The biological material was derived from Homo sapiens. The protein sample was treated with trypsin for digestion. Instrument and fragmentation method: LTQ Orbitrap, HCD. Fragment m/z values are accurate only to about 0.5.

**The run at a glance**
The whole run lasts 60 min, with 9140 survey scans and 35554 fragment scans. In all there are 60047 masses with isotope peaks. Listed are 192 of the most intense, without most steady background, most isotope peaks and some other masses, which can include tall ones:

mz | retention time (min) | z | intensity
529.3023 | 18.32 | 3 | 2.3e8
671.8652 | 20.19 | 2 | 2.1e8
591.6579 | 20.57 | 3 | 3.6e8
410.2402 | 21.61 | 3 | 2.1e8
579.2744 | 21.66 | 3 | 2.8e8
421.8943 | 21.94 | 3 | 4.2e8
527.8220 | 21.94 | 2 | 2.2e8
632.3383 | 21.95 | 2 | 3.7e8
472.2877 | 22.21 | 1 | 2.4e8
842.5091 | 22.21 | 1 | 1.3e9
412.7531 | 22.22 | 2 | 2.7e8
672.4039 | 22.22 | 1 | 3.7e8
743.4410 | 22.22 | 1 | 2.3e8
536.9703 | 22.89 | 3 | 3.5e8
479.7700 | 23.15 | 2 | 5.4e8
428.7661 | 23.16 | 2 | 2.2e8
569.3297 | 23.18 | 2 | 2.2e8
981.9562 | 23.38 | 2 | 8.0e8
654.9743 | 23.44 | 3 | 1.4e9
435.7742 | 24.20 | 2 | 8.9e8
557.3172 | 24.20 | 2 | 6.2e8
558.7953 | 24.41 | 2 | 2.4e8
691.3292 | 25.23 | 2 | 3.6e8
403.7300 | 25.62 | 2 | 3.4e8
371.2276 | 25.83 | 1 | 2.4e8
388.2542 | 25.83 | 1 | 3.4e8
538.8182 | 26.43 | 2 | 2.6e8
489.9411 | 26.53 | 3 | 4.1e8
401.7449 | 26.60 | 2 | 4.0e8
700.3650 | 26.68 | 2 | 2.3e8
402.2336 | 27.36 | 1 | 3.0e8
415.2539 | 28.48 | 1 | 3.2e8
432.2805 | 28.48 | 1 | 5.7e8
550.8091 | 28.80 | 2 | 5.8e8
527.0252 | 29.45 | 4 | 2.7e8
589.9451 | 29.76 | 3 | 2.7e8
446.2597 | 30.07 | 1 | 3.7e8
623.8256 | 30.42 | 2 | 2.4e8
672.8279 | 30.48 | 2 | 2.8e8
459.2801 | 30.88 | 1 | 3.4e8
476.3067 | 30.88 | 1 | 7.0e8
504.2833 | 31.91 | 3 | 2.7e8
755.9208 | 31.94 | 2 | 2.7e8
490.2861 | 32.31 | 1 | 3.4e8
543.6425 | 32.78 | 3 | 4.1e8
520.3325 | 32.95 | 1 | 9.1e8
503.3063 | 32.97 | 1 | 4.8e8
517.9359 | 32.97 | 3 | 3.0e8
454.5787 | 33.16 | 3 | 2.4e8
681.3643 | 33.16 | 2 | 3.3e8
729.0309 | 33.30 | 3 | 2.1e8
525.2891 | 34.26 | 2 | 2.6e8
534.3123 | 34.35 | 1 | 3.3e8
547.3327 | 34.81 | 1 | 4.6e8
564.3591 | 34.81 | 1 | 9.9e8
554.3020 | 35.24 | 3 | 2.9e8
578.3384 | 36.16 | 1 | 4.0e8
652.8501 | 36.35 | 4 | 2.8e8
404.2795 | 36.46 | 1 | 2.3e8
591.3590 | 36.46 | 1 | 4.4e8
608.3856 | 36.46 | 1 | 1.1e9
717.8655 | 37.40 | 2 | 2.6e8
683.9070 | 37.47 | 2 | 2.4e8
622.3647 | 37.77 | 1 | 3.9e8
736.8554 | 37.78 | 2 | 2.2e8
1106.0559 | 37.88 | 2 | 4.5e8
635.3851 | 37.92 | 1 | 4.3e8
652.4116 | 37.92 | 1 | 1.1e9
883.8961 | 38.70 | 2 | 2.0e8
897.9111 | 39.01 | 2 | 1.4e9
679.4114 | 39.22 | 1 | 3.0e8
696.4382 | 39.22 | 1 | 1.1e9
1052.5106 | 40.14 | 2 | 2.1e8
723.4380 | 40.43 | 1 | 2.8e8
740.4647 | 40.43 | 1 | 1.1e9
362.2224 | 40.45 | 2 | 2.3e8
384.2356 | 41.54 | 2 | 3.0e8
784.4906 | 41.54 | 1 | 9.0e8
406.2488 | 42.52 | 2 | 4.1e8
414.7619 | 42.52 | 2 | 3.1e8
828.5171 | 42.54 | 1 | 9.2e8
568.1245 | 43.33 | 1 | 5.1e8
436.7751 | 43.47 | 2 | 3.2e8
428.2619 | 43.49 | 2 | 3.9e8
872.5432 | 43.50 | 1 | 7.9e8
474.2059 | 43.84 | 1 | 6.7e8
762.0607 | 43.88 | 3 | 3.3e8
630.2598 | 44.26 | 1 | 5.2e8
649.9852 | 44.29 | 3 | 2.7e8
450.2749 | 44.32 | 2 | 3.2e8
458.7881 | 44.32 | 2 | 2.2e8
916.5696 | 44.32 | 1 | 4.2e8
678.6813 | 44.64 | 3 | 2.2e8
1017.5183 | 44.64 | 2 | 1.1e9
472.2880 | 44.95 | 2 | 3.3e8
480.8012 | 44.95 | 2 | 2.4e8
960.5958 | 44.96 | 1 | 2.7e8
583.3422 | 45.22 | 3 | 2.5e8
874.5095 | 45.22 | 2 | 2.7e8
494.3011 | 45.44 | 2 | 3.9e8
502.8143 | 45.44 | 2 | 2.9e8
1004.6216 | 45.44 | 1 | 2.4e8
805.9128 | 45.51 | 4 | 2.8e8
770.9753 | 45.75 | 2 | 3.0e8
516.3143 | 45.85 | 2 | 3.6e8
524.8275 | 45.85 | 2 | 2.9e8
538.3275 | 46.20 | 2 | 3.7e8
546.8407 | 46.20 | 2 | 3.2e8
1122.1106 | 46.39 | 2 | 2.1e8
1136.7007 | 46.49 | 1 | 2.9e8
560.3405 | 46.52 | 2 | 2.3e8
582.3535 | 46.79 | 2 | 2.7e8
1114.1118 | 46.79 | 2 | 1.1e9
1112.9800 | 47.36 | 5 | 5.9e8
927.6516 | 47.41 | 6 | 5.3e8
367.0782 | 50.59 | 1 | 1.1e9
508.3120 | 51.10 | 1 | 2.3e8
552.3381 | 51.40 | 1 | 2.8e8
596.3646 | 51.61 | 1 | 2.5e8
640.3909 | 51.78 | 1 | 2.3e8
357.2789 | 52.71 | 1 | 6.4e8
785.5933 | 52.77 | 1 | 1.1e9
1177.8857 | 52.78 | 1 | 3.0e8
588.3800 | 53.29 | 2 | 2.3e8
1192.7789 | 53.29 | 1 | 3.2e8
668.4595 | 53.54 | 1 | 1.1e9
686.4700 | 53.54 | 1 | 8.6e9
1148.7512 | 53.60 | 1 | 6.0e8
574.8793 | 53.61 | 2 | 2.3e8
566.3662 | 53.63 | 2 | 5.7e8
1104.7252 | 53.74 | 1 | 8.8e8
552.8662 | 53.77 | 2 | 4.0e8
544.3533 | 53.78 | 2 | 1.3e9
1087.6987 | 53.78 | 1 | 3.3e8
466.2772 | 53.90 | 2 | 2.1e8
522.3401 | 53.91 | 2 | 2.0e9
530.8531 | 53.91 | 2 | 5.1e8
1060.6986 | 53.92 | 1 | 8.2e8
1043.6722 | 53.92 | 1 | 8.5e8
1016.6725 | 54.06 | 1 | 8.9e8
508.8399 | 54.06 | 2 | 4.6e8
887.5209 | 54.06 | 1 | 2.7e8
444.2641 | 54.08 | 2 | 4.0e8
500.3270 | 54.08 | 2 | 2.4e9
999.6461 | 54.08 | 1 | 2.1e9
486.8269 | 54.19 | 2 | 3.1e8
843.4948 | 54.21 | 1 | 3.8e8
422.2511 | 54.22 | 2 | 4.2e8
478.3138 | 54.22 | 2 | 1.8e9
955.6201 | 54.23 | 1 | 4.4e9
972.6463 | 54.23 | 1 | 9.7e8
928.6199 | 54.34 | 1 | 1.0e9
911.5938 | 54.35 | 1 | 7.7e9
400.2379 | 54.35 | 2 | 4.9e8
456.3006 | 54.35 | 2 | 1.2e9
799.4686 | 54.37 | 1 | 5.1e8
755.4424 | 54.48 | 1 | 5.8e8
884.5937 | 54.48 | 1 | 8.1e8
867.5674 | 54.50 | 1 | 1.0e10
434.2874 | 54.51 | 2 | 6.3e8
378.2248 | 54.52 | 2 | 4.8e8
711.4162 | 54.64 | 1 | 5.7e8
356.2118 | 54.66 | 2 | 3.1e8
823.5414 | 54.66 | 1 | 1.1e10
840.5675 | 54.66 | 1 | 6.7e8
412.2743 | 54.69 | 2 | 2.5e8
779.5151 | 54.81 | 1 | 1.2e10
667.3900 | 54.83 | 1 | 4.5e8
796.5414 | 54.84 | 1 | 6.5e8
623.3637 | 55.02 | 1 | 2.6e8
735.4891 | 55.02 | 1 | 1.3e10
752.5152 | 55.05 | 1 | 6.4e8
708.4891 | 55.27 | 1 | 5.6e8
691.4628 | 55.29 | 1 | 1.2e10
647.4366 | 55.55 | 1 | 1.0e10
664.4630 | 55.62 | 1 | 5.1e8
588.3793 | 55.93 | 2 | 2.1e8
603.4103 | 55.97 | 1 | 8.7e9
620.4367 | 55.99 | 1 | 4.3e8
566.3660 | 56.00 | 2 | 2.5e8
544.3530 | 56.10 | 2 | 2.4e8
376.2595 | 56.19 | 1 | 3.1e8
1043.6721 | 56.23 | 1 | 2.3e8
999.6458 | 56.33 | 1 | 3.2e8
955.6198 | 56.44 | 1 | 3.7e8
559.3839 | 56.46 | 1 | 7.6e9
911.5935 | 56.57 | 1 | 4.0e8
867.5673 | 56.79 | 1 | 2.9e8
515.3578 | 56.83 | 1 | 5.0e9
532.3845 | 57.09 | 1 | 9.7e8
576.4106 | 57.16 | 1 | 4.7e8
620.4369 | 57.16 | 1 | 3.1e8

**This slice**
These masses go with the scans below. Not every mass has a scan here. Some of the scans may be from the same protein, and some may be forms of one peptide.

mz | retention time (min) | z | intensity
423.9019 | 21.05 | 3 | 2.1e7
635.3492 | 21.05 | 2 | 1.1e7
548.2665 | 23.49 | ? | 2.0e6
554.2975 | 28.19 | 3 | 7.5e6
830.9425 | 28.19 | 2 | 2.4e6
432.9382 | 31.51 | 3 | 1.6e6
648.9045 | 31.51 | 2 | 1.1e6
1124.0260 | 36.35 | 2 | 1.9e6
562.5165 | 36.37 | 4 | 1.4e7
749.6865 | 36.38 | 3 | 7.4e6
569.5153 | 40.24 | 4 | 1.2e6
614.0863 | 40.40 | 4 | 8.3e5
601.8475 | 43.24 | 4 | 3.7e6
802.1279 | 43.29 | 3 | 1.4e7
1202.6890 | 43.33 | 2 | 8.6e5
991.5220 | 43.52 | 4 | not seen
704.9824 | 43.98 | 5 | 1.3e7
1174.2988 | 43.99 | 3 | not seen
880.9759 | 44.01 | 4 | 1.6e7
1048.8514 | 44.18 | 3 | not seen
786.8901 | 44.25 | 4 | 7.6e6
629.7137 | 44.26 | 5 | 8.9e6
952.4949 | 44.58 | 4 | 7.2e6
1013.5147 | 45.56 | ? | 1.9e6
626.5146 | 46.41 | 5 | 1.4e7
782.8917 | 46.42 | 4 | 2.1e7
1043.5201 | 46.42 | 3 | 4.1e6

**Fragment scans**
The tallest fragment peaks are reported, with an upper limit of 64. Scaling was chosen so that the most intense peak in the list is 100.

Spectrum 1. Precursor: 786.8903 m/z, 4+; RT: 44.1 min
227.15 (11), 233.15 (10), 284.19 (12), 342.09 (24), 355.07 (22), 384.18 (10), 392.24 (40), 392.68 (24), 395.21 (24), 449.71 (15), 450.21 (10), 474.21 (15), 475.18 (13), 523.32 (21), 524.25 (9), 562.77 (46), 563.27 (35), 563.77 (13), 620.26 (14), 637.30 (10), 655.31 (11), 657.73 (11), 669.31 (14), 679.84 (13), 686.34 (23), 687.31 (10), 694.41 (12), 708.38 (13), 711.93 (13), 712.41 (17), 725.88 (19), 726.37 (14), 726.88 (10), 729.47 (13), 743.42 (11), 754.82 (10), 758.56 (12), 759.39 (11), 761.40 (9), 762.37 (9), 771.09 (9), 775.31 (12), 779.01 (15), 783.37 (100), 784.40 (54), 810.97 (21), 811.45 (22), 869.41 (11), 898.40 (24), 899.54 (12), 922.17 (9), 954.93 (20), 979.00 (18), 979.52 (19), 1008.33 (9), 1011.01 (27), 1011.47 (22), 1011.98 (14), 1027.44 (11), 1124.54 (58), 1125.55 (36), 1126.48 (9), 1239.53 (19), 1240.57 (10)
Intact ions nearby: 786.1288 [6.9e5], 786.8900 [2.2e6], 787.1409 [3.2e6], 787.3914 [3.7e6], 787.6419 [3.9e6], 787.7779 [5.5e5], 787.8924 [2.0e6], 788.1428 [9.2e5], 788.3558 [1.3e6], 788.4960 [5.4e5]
Assignments: {"395.21": "y3", "523.32": "y4", "686.34": "y5", "783.37": "y6", "392.24": "y6²⁺", "898.40": "y7", "449.71": "y7²⁺", "1027.44": "y8", "1124.54": "y9", "562.77": "y9²⁺", "1239.53": "y10", "620.26": "y10²⁺", "284.19": "b3", "726.37": "b7", "725.88": "b12²⁺", "775.31": "b13²⁺", "810.97": "b14²⁺", "1011.01": "b17²⁺", "669.31": "y5-NH3", "708.38": "b7-H2O", "524.25": "y4 isotope", "687.31": "y5 isotope", "784.40": "y6 isotope", "899.54": "y7 isotope", "1125.55": "y9 isotope", "1240.57": "y10 isotope"}
Call: IGLAEEIRHM(ox)FHVAWVDPEDPYKGYR [0.98]

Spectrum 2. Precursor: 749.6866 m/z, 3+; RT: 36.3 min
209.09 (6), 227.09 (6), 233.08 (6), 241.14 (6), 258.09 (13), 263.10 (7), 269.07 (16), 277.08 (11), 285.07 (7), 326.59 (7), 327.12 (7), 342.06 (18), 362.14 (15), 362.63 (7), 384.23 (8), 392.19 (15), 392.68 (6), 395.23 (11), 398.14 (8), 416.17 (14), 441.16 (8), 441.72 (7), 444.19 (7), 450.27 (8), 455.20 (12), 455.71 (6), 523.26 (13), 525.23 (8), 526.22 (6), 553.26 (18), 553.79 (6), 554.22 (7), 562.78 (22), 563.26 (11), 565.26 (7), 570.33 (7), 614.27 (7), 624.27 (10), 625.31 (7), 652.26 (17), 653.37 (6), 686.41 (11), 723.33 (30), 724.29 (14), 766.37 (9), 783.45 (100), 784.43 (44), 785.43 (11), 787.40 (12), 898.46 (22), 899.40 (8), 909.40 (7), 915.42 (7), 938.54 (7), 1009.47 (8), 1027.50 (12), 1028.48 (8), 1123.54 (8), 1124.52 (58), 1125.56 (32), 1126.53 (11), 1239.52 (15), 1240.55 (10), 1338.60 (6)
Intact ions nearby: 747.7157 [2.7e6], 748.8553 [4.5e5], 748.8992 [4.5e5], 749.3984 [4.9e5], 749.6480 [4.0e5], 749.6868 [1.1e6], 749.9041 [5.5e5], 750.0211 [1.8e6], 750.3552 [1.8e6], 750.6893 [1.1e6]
Against scan 1, the neutral mass is about 897.49 Da lighter. The peaks in common include that scan's y5, y6, y6²⁺, y7, y8, y9, y9²⁺ and y10. Shifted by that mass, divided by the ion's charge: that scan's b12²⁺ to 277.08 (b4²⁺ here), b13²⁺ to 326.59 (b5²⁺ here), b14²⁺ to 362.14 (b6²⁺ here).
Assignments: {"395.23": "y3", "523.26": "y4", "686.41": "y5", "783.45": "y6", "392.19": "y6²⁺", "898.46": "y7", "1027.50": "y8", "1124.52": "y9", "563.26": "y9²⁺", "1239.52": "y10", "1338.60": "y11", "269.07": "b2", "416.17": "b3", "553.26": "b4", "277.08": "b4²⁺", "652.26": "b5", "326.59": "b5²⁺", "723.33": "b6", "362.14": "b6²⁺", "909.40": "b7", "455.20": "b7²⁺", "1123.54": "b9", "766.37": "y6-NH3", "1009.47": "y8-H2O", "398.14": "b3-H2O", "241.14": "a2", "525.23": "a4", "624.27": "a5", "653.37": "b5 isotope", "724.29": "b6 isotope", "784.43": "y6 isotope", "899.40": "y7 isotope", "1028.48": "y8 isotope", "1125.56": "y9 isotope", "1240.55": "y10 isotope"}
Call: HMFHVAWVDPEDPYKGYR [0.99]

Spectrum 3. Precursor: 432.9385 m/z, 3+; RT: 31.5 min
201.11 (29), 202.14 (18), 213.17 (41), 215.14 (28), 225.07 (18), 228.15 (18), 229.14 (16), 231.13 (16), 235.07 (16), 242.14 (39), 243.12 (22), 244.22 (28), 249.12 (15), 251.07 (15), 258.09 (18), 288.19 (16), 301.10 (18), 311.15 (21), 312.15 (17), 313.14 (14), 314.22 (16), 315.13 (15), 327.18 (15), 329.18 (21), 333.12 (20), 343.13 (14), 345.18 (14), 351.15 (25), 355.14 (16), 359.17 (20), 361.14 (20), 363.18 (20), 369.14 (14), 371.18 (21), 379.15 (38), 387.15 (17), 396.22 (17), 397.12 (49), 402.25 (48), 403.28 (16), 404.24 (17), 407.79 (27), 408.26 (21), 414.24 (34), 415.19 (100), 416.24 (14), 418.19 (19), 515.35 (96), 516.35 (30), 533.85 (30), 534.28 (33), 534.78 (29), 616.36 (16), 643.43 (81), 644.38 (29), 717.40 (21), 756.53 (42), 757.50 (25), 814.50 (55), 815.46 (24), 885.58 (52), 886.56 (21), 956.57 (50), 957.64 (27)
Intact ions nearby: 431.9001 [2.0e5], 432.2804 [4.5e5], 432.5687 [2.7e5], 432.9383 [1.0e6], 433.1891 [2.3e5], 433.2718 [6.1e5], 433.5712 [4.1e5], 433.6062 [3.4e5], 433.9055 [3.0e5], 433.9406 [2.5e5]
Assignments: {"288.19": "y2", "402.25": "y3", "515.35": "y4", "643.43": "y5", "756.53": "y6", "379.15": "y6²⁺", "885.58": "y7", "956.57": "y8", "213.17": "b2", "403.28": "y3 isotope", "516.35": "y4 isotope", "644.38": "y5 isotope", "757.50": "y6 isotope", "886.56": "y7 isotope", "957.64": "y8 isotope"}
Call: VLQAELKINIR [0.99]

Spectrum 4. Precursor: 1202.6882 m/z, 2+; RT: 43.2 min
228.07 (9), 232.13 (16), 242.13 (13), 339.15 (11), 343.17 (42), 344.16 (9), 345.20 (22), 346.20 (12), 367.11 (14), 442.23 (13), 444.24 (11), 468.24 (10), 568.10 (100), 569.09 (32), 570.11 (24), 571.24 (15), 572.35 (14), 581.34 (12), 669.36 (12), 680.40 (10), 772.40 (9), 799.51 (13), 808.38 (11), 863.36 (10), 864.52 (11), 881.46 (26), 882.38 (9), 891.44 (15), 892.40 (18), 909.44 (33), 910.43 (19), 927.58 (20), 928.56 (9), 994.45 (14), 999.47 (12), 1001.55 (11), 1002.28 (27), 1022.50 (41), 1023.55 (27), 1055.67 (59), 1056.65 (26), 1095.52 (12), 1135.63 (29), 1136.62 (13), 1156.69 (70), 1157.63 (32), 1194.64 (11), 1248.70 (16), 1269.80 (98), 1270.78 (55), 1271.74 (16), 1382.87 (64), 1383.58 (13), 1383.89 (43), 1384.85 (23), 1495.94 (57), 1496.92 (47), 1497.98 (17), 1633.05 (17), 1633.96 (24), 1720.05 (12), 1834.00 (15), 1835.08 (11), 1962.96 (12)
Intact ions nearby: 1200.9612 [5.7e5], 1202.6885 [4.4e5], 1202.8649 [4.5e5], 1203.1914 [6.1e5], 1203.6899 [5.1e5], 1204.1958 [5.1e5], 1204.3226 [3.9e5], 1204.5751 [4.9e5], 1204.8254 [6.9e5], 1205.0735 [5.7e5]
Assignments: {"232.13": "y2", "345.20": "y3", "444.24": "y4", "572.35": "y5", "799.51": "y7", "927.58": "y9", "1055.67": "y11", "1156.69": "y12", "1269.80": "y13", "1382.87": "y14", "1495.94": "y15", "1633.05": "y16", "1720.05": "y17", "1834.00": "y18", "343.17": "b3", "442.23": "b4", "772.40": "b7", "909.44": "b8", "1022.50": "b9", "1135.63": "b10", "1248.70": "b11", "669.36": "y6-NH3", "891.44": "b8-H2O", "892.40": "b8-NH3", "881.46": "a8", "994.45": "a9", "1194.64": "precursor-NH3²⁺", "910.43": "b8 isotope", "928.56": "y9 isotope", "1023.55": "b9 isotope", "1056.65": "y11 isotope", "1136.62": "b10 isotope", "1157.63": "y12 isotope", "1270.78": "y13 isotope", "1496.92": "y15 isotope", "1835.08": "y18 isotope"}
Call: TIQVENSHLILTGAGALNKVLGR [0.99]

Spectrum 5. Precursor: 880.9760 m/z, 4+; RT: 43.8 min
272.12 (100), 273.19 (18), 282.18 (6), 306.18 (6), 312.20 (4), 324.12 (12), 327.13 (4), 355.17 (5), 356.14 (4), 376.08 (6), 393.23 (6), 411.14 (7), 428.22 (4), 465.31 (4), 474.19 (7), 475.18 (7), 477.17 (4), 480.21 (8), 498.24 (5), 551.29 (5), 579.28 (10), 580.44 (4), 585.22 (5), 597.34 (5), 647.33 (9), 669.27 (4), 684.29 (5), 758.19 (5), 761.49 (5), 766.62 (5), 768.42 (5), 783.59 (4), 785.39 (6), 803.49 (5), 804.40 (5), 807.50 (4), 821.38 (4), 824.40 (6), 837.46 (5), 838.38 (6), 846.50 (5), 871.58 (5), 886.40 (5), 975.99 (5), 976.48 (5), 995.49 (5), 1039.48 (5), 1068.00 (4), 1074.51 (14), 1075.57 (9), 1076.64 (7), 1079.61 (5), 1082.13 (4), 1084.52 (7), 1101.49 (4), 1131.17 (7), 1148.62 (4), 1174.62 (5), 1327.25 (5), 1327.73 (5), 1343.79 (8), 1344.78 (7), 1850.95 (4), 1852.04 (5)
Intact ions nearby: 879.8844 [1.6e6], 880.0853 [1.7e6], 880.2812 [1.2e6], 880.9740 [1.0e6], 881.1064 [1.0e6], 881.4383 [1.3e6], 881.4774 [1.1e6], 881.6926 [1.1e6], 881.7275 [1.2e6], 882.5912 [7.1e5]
Assignments: {"272.12": "y2", "647.33": "y5", "1074.51": "y9", "838.38": "y14²⁺", "324.12": "b3", "411.14": "b4", "498.24": "b5", "597.34": "b6", "807.50": "b8", "1174.62": "b21²⁺", "306.18": "b3-H2O", "393.23": "b4-H2O", "480.21": "b5-H2O", "579.28": "b6-H2O", "580.44": "b6-H2O isotope", "1075.57": "y9 isotope"}
Call: SVHSSVPLLNSKDPIDRIIEFVPTKTPYDPR [0.90]

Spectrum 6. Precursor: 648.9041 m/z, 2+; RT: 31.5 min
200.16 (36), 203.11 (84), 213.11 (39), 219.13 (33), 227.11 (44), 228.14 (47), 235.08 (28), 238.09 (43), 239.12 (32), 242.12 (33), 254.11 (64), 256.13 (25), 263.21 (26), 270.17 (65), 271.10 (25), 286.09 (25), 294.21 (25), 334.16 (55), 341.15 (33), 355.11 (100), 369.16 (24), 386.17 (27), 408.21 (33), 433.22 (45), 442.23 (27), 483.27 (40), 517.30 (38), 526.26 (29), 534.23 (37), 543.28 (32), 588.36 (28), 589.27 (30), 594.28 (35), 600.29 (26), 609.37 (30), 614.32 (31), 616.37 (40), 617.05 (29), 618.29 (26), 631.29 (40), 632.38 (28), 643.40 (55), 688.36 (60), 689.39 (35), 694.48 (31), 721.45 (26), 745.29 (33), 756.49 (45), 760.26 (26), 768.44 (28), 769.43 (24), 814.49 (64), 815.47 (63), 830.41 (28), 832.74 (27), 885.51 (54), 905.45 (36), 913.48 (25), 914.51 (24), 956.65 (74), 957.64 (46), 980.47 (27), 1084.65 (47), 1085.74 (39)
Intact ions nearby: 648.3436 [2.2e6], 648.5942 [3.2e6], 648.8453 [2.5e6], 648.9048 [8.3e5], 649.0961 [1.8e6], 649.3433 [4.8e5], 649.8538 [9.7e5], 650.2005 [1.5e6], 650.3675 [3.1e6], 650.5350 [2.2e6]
The same neutral mass as scan 3, at another charge and at about the same time. Shared peaks include scan 3's b2, y5, y6, y7 and y8.
Assignments: {"643.40": "y5", "756.49": "y6", "885.51": "y7", "956.65": "y8", "1084.65": "y9", "213.11": "b2", "341.15": "b3", "270.17": "y2-H2O", "957.64": "y8 isotope", "1085.74": "y9 isotope"}
Call: VLQAELKINIR [0.90]

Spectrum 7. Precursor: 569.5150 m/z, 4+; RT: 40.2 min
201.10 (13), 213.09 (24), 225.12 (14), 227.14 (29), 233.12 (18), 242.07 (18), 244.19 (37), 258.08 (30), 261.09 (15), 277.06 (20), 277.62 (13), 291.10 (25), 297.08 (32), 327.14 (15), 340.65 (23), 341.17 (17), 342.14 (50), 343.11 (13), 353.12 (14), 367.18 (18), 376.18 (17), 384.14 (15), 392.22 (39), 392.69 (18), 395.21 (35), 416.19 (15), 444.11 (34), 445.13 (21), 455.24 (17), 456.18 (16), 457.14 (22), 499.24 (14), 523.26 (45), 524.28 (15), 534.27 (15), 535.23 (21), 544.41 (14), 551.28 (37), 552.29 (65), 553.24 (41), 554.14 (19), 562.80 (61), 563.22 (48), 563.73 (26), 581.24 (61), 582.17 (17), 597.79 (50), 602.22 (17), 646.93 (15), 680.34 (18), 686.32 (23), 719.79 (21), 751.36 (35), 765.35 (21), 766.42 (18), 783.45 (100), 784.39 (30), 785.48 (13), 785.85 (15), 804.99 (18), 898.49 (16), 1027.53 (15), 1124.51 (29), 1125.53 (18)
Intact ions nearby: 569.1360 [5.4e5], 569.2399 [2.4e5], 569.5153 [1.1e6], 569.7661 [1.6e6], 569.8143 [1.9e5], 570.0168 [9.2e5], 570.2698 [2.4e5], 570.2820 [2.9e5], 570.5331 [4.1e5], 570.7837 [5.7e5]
Compared with scan 2, this peptide measures about 27.99 Da heavier. Shared peaks include that scan's y4, y5, y6, y6²⁺, y7, y8, y9 and y9²⁺. Moved by the same mass, divided by the ion's charge: that scan's b2 to 297.08, b3 to 444.11, b4 to 581.24, b4²⁺ to 291.10, b5²⁺ to 340.65.
Assignments: {"395.21": "y3", "523.26": "y4", "686.32": "y5", "783.45": "y6", "392.22": "y6²⁺", "898.49": "y7", "1027.53": "y8", "1124.51": "y9", "562.80": "y9²⁺", "297.08": "b2", "444.11": "b3", "581.24": "b4", "291.10": "b4²⁺", "340.65": "b5²⁺", "751.36": "b6", "646.93": "b16³⁺", "765.35": "y6-H2O", "416.19": "a3", "680.34": "b5 or b11-H2O²⁺", "524.28": "y4 isotope", "582.17": "b4 isotope", "784.39": "y6 isotope", "1125.53": "y9 isotope"}
Call: (fo)-HMFHVAWVDPEDPYKGYR [0.80]; anything else [0.20]

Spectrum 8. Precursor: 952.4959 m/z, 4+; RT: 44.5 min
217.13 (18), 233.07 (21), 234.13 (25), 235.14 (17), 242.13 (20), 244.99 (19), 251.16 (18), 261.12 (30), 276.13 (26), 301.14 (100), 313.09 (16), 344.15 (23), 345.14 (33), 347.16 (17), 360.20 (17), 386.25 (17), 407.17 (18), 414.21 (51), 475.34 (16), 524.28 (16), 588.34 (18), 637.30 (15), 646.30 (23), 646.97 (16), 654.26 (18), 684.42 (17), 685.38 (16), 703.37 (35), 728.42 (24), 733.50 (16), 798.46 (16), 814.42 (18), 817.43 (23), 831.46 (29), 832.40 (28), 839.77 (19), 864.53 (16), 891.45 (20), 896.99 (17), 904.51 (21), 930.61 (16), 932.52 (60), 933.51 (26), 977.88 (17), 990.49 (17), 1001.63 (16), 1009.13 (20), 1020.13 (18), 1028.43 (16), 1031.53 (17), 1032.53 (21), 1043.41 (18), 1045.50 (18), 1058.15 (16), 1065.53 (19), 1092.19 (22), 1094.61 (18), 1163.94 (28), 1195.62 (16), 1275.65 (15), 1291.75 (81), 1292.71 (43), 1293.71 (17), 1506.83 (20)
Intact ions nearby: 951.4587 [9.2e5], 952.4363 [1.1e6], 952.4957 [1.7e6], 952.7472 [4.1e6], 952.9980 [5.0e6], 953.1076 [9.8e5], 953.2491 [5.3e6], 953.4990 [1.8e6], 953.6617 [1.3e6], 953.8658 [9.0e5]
Assignments: {"234.13": "y2", "475.34": "y4", "588.34": "y5", "703.37": "y6", "831.46": "y7", "932.52": "y8", "1031.53": "y9", "1291.75": "y11", "1506.83": "y13", "301.14": "b3", "414.21": "b4", "891.45": "b8", "1094.61": "b20²⁺", "217.13": "y2-NH3", "344.15": "y3-H2O", "345.14": "y3-NH3", "814.42": "y7-NH3", "386.25": "a4", "933.51": "y8 isotope", "1292.71": "y11 isotope"}
Call: TAQIMFQAYGDKQGPLHGMLINTPYVTKDLLQSK [0.90]

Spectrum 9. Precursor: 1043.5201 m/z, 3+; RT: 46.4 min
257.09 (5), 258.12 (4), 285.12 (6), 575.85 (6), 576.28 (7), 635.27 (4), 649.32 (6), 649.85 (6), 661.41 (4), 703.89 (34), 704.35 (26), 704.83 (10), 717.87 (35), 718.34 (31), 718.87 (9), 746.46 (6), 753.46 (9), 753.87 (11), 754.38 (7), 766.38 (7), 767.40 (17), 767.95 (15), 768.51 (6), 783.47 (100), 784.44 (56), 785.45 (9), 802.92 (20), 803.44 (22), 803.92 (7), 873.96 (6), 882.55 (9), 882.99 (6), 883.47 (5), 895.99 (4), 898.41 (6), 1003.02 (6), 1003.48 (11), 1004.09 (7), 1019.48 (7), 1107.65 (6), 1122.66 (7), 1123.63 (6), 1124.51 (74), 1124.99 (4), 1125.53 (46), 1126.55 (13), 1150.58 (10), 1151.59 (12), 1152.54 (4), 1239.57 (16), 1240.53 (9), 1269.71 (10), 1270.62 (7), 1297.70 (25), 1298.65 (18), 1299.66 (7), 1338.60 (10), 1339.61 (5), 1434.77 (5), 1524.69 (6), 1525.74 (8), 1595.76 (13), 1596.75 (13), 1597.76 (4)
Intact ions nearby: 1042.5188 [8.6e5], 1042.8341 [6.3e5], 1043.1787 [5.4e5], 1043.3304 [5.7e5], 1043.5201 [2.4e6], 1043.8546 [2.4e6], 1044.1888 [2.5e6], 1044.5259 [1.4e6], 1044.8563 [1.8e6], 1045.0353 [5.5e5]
Relative to scan 1, the neutral mass is about 15.99 Da lighter. Recurring here: that scan's y6, y7, y9 and y10. Shifted by that mass, divided by the ion's charge: that scan's b12²⁺ to 717.87, b13²⁺ to 767.40, b14²⁺ to 802.92, b17²⁺ to 1003.48.
Assignments: {"783.47": "y6", "898.41": "y7", "1124.51": "y9", "1239.57": "y10", "1338.60": "y11", "1524.69": "y12", "1595.76": "y13", "703.89": "y17³⁺", "882.55": "b8", "1019.48": "b9", "1150.58": "b10", "575.85": "b10²⁺", "1297.70": "b11", "649.32": "b11²⁺", "1434.77": "b12", "717.87": "b12²⁺", "767.40": "b13²⁺", "802.92": "b14²⁺", "895.99": "b15²⁺", "1003.48": "b17²⁺", "766.38": "y6-NH3", "1122.66": "a10", "1269.71": "a11", "784.44": "y6 isotope", "1240.53": "y10 isotope", "1298.65": "b11 isotope", "1339.61": "y11 isotope", "1596.75": "y13 isotope"}
Call: IGLAEEIRHMFHVAWVDPEDPYKGYR [0.90]

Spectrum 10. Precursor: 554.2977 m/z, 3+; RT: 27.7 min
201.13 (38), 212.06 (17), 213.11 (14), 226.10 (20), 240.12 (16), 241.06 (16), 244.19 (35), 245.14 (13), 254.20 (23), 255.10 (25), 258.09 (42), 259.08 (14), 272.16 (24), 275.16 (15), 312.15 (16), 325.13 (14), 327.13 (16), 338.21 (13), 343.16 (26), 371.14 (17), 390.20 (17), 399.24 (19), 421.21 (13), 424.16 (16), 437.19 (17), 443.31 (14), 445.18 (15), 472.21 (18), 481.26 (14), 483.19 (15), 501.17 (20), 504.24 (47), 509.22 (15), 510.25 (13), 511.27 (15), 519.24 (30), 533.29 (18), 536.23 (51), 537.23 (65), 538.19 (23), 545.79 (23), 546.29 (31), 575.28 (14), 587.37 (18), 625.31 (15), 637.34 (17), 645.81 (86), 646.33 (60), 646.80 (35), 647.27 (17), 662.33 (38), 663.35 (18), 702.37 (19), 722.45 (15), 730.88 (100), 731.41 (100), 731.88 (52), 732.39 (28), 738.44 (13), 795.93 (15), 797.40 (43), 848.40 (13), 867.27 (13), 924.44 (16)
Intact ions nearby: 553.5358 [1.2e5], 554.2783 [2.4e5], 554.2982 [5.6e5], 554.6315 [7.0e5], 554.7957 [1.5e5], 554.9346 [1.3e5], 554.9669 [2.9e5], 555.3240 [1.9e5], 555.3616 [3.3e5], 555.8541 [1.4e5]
Assignments: {"390.20": "y4", "504.24": "y5", "575.28": "y6", "662.33": "y7", "924.44": "y9", "519.24": "y10²⁺", "645.81": "y12²⁺", "702.37": "y13²⁺", "730.88": "y14²⁺", "201.13": "b2", "258.09": "b3", "371.14": "b4", "240.12": "b3-H2O", "663.35": "y7 isotope"}
Call: AEGIPRIYVSANSGAR [0.99]

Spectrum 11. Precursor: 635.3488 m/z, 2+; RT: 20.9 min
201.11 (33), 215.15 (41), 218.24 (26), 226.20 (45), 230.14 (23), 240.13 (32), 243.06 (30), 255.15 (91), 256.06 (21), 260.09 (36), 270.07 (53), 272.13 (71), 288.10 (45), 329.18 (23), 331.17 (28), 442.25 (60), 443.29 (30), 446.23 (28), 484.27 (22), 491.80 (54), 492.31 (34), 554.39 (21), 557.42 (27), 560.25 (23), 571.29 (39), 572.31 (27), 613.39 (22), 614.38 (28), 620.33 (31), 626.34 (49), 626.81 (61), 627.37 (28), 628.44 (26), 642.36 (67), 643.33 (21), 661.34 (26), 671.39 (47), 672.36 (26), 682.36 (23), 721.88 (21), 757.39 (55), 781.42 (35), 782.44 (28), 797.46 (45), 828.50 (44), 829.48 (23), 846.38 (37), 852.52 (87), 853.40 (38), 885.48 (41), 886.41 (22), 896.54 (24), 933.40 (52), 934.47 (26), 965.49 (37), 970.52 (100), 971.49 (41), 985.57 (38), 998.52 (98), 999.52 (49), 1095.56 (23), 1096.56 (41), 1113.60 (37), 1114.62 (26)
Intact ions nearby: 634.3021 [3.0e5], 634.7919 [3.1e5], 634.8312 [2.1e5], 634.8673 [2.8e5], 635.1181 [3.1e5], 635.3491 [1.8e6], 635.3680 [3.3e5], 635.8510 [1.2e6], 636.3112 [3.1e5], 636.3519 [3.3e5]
Assignments: {"272.13": "y2", "442.25": "y4", "571.29": "y5", "642.36": "y6", "491.80": "y9²⁺", "288.10": "b3", "828.50": "b8", "885.48": "b9", "998.52": "b10", "1095.56": "b11", "270.07": "b3-H2O", "682.36": "b7-NH3", "260.09": "a3", "626.34": "precursor-H2O²⁺", "643.33": "y6 isotope", "829.48": "b8 isotope", "886.41": "b9 isotope", "999.52": "b10 isotope"}
Call: ASELARAEGIPR [0.99]

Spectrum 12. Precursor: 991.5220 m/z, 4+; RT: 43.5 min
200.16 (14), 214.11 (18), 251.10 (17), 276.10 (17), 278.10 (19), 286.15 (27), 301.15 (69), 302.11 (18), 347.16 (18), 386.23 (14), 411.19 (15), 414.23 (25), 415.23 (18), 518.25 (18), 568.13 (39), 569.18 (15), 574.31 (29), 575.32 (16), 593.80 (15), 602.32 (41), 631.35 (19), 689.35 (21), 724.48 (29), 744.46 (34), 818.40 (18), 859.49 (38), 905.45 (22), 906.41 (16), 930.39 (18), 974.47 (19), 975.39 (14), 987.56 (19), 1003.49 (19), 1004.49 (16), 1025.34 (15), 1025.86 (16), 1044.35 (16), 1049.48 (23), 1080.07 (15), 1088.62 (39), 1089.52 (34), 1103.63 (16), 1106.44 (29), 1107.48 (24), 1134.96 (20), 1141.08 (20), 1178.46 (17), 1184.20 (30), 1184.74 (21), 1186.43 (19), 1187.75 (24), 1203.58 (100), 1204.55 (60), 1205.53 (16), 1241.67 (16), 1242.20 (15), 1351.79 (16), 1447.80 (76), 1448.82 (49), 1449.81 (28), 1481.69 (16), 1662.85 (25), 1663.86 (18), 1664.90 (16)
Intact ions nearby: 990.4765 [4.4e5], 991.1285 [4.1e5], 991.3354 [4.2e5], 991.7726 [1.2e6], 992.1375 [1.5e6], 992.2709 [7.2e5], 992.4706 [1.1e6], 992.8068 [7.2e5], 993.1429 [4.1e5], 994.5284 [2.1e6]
Compared with scan 8, this peptide measures about 156.10 Da heavier. Shared peaks include that scan's b3 and b4. Moved by the same mass: scan 8's y4 to 631.35 (y5 here), y5 to 744.46 (y6 here), y6 to 859.49 (y7 here), y7 to 987.56 (y8 here), y8 to 1088.62 (y9 here).
Assignments: {"518.25": "y4", "631.35": "y5", "744.46": "y6", "859.49": "y7", "987.56": "y8", "1088.62": "y9", "1187.75": "y10", "1447.80": "y12", "1662.85": "y14", "1241.67": "y22²⁺", "1184.20": "y31³⁺", "301.15": "b3", "414.23": "b4", "286.15": "y2-NH3", "386.23": "a4", "1089.52": "y9 isotope", "1448.82": "y12 isotope", "1663.86": "y14 isotope"}
Call: TAQIMFQAYGDKQGPLHGMLINTPYVTKDLLQSKR [0.90]

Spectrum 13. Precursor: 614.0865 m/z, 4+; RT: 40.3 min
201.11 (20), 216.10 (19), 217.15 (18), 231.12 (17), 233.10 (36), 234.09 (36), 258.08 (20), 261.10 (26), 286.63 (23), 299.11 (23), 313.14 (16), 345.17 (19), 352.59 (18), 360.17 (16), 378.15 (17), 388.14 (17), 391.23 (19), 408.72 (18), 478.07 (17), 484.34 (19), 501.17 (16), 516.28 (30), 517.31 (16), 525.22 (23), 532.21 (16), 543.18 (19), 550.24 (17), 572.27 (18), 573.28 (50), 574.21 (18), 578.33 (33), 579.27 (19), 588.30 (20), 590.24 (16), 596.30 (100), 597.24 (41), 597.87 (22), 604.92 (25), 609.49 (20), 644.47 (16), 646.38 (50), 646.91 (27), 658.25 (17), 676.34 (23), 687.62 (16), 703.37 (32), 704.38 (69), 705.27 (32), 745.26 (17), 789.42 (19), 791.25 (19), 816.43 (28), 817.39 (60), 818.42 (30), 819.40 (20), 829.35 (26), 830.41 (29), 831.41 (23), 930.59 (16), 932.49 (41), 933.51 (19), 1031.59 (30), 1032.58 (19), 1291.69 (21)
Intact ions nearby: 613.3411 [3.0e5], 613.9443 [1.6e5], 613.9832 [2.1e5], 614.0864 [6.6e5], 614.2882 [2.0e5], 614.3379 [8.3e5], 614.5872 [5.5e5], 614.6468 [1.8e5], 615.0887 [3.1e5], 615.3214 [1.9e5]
Against scan 8, this peptide measures about 1353.64 Da lighter. Shared peaks include scan 8's y2, y5, y6, y8, y9 and y11.
Assignments: {"234.09": "y2", "588.30": "y5", "703.37": "y6", "932.49": "y8", "1031.59": "y9", "597.87": "y10²⁺", "1291.69": "y11", "646.38": "y11²⁺", "578.33": "y15³⁺", "590.24": "b6", "216.10": "y2-H2O", "345.17": "y3-NH3", "378.15": "b4-H2O", "572.27": "b6-H2O", "704.38": "b7-NH3", "816.43": "b8-H2O", "817.39": "b8-NH3", "516.28": "y9²⁺ or b5-NH3", "705.27": "b7-NH3 isotope", "818.42": "b8-NH3 isotope", "1032.58": "y9 isotope"}
Call: QGPLHGMLINTPYVTKDLLQSK [0.90]

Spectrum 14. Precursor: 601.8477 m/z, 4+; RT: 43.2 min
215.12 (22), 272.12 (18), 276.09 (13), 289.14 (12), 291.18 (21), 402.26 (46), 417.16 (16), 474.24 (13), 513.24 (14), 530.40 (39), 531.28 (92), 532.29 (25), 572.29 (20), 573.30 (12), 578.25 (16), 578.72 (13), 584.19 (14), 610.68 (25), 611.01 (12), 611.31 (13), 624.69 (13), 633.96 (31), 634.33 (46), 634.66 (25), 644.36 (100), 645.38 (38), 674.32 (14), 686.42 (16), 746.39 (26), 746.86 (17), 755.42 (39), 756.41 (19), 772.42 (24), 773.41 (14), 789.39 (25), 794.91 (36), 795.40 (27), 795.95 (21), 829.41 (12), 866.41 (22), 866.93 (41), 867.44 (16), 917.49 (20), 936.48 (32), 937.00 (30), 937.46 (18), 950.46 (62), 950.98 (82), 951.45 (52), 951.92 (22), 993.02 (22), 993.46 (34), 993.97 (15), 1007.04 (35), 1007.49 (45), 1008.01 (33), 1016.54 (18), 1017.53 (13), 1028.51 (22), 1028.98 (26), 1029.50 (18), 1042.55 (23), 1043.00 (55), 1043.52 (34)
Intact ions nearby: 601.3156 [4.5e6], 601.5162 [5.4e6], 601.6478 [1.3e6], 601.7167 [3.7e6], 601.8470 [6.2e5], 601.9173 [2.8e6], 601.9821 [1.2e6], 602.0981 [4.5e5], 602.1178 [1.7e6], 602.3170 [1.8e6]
Assignments: {"572.29": "y5", "686.42": "y6", "578.72": "y12²⁺", "215.12": "b2", "772.42": "b7", "917.49": "y18²⁺ or b18²⁺", "773.41": "b7 isotope"}
Call: TIQVENSHLILTGAGALNKVLGR [0.90]

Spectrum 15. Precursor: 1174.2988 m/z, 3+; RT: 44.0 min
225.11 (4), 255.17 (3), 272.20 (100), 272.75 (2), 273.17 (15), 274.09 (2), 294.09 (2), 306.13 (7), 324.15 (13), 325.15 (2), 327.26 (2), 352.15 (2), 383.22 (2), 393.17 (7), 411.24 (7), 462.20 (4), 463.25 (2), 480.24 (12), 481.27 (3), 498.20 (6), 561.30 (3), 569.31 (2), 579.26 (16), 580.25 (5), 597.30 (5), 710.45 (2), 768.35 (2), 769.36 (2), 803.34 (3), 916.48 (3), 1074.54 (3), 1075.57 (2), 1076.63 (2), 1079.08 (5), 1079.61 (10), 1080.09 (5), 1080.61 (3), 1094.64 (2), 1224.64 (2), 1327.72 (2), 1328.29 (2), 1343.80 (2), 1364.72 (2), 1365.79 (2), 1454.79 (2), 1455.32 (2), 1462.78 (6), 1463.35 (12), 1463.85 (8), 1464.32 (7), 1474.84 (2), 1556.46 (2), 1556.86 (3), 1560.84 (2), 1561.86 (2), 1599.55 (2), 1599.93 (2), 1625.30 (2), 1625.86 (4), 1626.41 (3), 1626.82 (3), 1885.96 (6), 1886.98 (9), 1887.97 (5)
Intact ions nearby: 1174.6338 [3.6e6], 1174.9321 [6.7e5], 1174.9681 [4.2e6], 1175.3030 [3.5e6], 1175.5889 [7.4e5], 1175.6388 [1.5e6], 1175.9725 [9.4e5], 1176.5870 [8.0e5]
Same neutral mass as scan 5, at another charge and at about the same time. The peaks in common include that scan's b3, b4, b5, b6, y2 and y9.
Assignments: {"272.20": "y2", "1074.54": "y9", "916.48": "y15²⁺", "1079.08": "y18²⁺", "1462.78": "y25²⁺", "324.15": "b3", "411.24": "b4", "498.20": "b5", "597.30": "b6", "561.30": "b11²⁺", "1364.72": "b13", "1625.86": "b29²⁺", "255.17": "y2-NH3", "306.13": "b3-H2O", "393.17": "b4-H2O", "480.24": "b5-H2O", "579.26": "b6-H2O", "1556.86": "b15-H2O", "481.27": "b5-H2O isotope", "580.25": "b6-H2O isotope", "1075.57": "y9 isotope", "1365.79": "b13 isotope"}
Call: SVHSSVPLLNSKDPIDRIIEFVPTKTPYDPR [0.90]

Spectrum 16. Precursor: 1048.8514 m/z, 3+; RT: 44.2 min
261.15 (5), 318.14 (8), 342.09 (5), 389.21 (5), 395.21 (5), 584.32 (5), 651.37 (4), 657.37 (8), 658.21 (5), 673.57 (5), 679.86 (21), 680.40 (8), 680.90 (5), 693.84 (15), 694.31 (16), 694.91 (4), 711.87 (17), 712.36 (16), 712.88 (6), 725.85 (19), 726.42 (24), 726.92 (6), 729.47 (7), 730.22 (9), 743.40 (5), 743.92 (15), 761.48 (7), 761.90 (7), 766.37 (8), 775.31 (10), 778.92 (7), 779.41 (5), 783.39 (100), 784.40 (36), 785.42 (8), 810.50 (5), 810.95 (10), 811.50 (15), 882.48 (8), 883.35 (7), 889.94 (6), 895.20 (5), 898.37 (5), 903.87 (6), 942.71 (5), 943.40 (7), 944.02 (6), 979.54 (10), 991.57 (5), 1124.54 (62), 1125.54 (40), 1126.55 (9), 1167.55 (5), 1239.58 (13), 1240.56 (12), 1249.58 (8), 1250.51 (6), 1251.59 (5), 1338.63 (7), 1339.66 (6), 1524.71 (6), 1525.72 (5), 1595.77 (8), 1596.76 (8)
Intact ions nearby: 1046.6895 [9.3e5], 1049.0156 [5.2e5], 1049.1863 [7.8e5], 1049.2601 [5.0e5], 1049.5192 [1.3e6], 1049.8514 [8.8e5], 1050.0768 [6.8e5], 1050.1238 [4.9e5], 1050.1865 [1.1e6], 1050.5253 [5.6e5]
Same neutral mass as scan 1, at another charge and at about the same time. Shared peaks include scan 1's b12²⁺, b13²⁺, b14²⁺, y3, y6, y7, y9 and y10.
Assignments: {"395.21": "y3", "783.39": "y6", "898.37": "y7", "1124.54": "y9", "1239.58": "y10", "1338.63": "y11", "1524.71": "y12", "1595.77": "y13", "726.42": "b7", "882.48": "b8", "657.37": "b11²⁺", "725.85": "b12²⁺", "775.31": "b13²⁺", "810.95": "b14²⁺", "991.57": "a9", "766.37": "y6-NH3 or b13-H2O²⁺", "784.40": "y6 isotope", "1125.54": "y9 isotope", "1240.56": "y10 isotope", "1339.66": "y11 isotope", "1525.72": "y12 isotope", "1596.76": "y13 isotope"}
Call: IGLAEEIRHM(ox)FHVAWVDPEDPYKGYR [0.90]

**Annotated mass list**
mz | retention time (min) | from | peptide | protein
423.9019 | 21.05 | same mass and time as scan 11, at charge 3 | ASELARAEGIPR | ACACA
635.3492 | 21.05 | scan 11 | ASELARAEGIPR | ACACA
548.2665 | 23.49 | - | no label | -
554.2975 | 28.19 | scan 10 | AEGIPRIYVSANSGAR | ACACA
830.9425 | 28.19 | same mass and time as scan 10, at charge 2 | AEGIPRIYVSANSGAR | ACACA
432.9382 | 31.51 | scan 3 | VLQAELKINIR | ACACA
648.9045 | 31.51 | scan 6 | VLQAELKINIR | ACACA
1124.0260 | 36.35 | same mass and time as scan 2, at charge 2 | HMFHVAWVDPEDPYKGYR | ACACA
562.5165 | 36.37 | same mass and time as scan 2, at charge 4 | HMFHVAWVDPEDPYKGYR | ACACA
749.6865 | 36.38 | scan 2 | HMFHVAWVDPEDPYKGYR | ACACA
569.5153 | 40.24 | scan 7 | (fo)-HMFHVAWVDPEDPYKGYR (uncertain) | ACACA, if the peptide is right
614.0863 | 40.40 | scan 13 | QGPLHGMLINTPYVTKDLLQSK | ACACA
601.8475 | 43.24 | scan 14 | TIQVENSHLILTGAGALNKVLGR | ACACA
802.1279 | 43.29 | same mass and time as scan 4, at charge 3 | TIQVENSHLILTGAGALNKVLGR | ACACA
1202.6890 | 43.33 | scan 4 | TIQVENSHLILTGAGALNKVLGR | ACACA
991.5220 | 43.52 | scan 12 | TAQIMFQAYGDKQGPLHGMLINTPYVTKDLLQSKR | ACACA
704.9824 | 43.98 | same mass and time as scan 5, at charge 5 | SVHSSVPLLNSKDPIDRIIEFVPTKTPYDPR | ACACA
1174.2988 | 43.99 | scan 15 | SVHSSVPLLNSKDPIDRIIEFVPTKTPYDPR | ACACA
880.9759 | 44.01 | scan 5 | SVHSSVPLLNSKDPIDRIIEFVPTKTPYDPR | ACACA
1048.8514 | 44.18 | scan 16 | IGLAEEIRHM(ox)FHVAWVDPEDPYKGYR | ACACA
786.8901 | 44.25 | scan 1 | IGLAEEIRHM(ox)FHVAWVDPEDPYKGYR | ACACA
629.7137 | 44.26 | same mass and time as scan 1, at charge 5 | IGLAEEIRHM(ox)FHVAWVDPEDPYKGYR | ACACA
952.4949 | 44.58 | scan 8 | TAQIMFQAYGDKQGPLHGMLINTPYVTKDLLQSK | ACACA
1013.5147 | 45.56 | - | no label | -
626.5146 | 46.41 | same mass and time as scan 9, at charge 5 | IGLAEEIRHMFHVAWVDPEDPYKGYR | ACACA
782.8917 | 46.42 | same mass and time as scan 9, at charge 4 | IGLAEEIRHMFHVAWVDPEDPYKGYR | ACACA
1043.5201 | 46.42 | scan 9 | IGLAEEIRHMFHVAWVDPEDPYKGYR | ACACA

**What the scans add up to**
- Scans 1, 2, 3, 4, 5, 6, 8, 9, 10, 11, 12, 13, 14, 15 and 16: 10 peptides of Acetyl-CoA carboxylase 1 (ACACA, Q13085). These scans cover residues 1508-1518, 1553-1587, 1702-1749, 1838-1860 and 1905-1935 of its 2346 residues. Scan 7 may belong here too.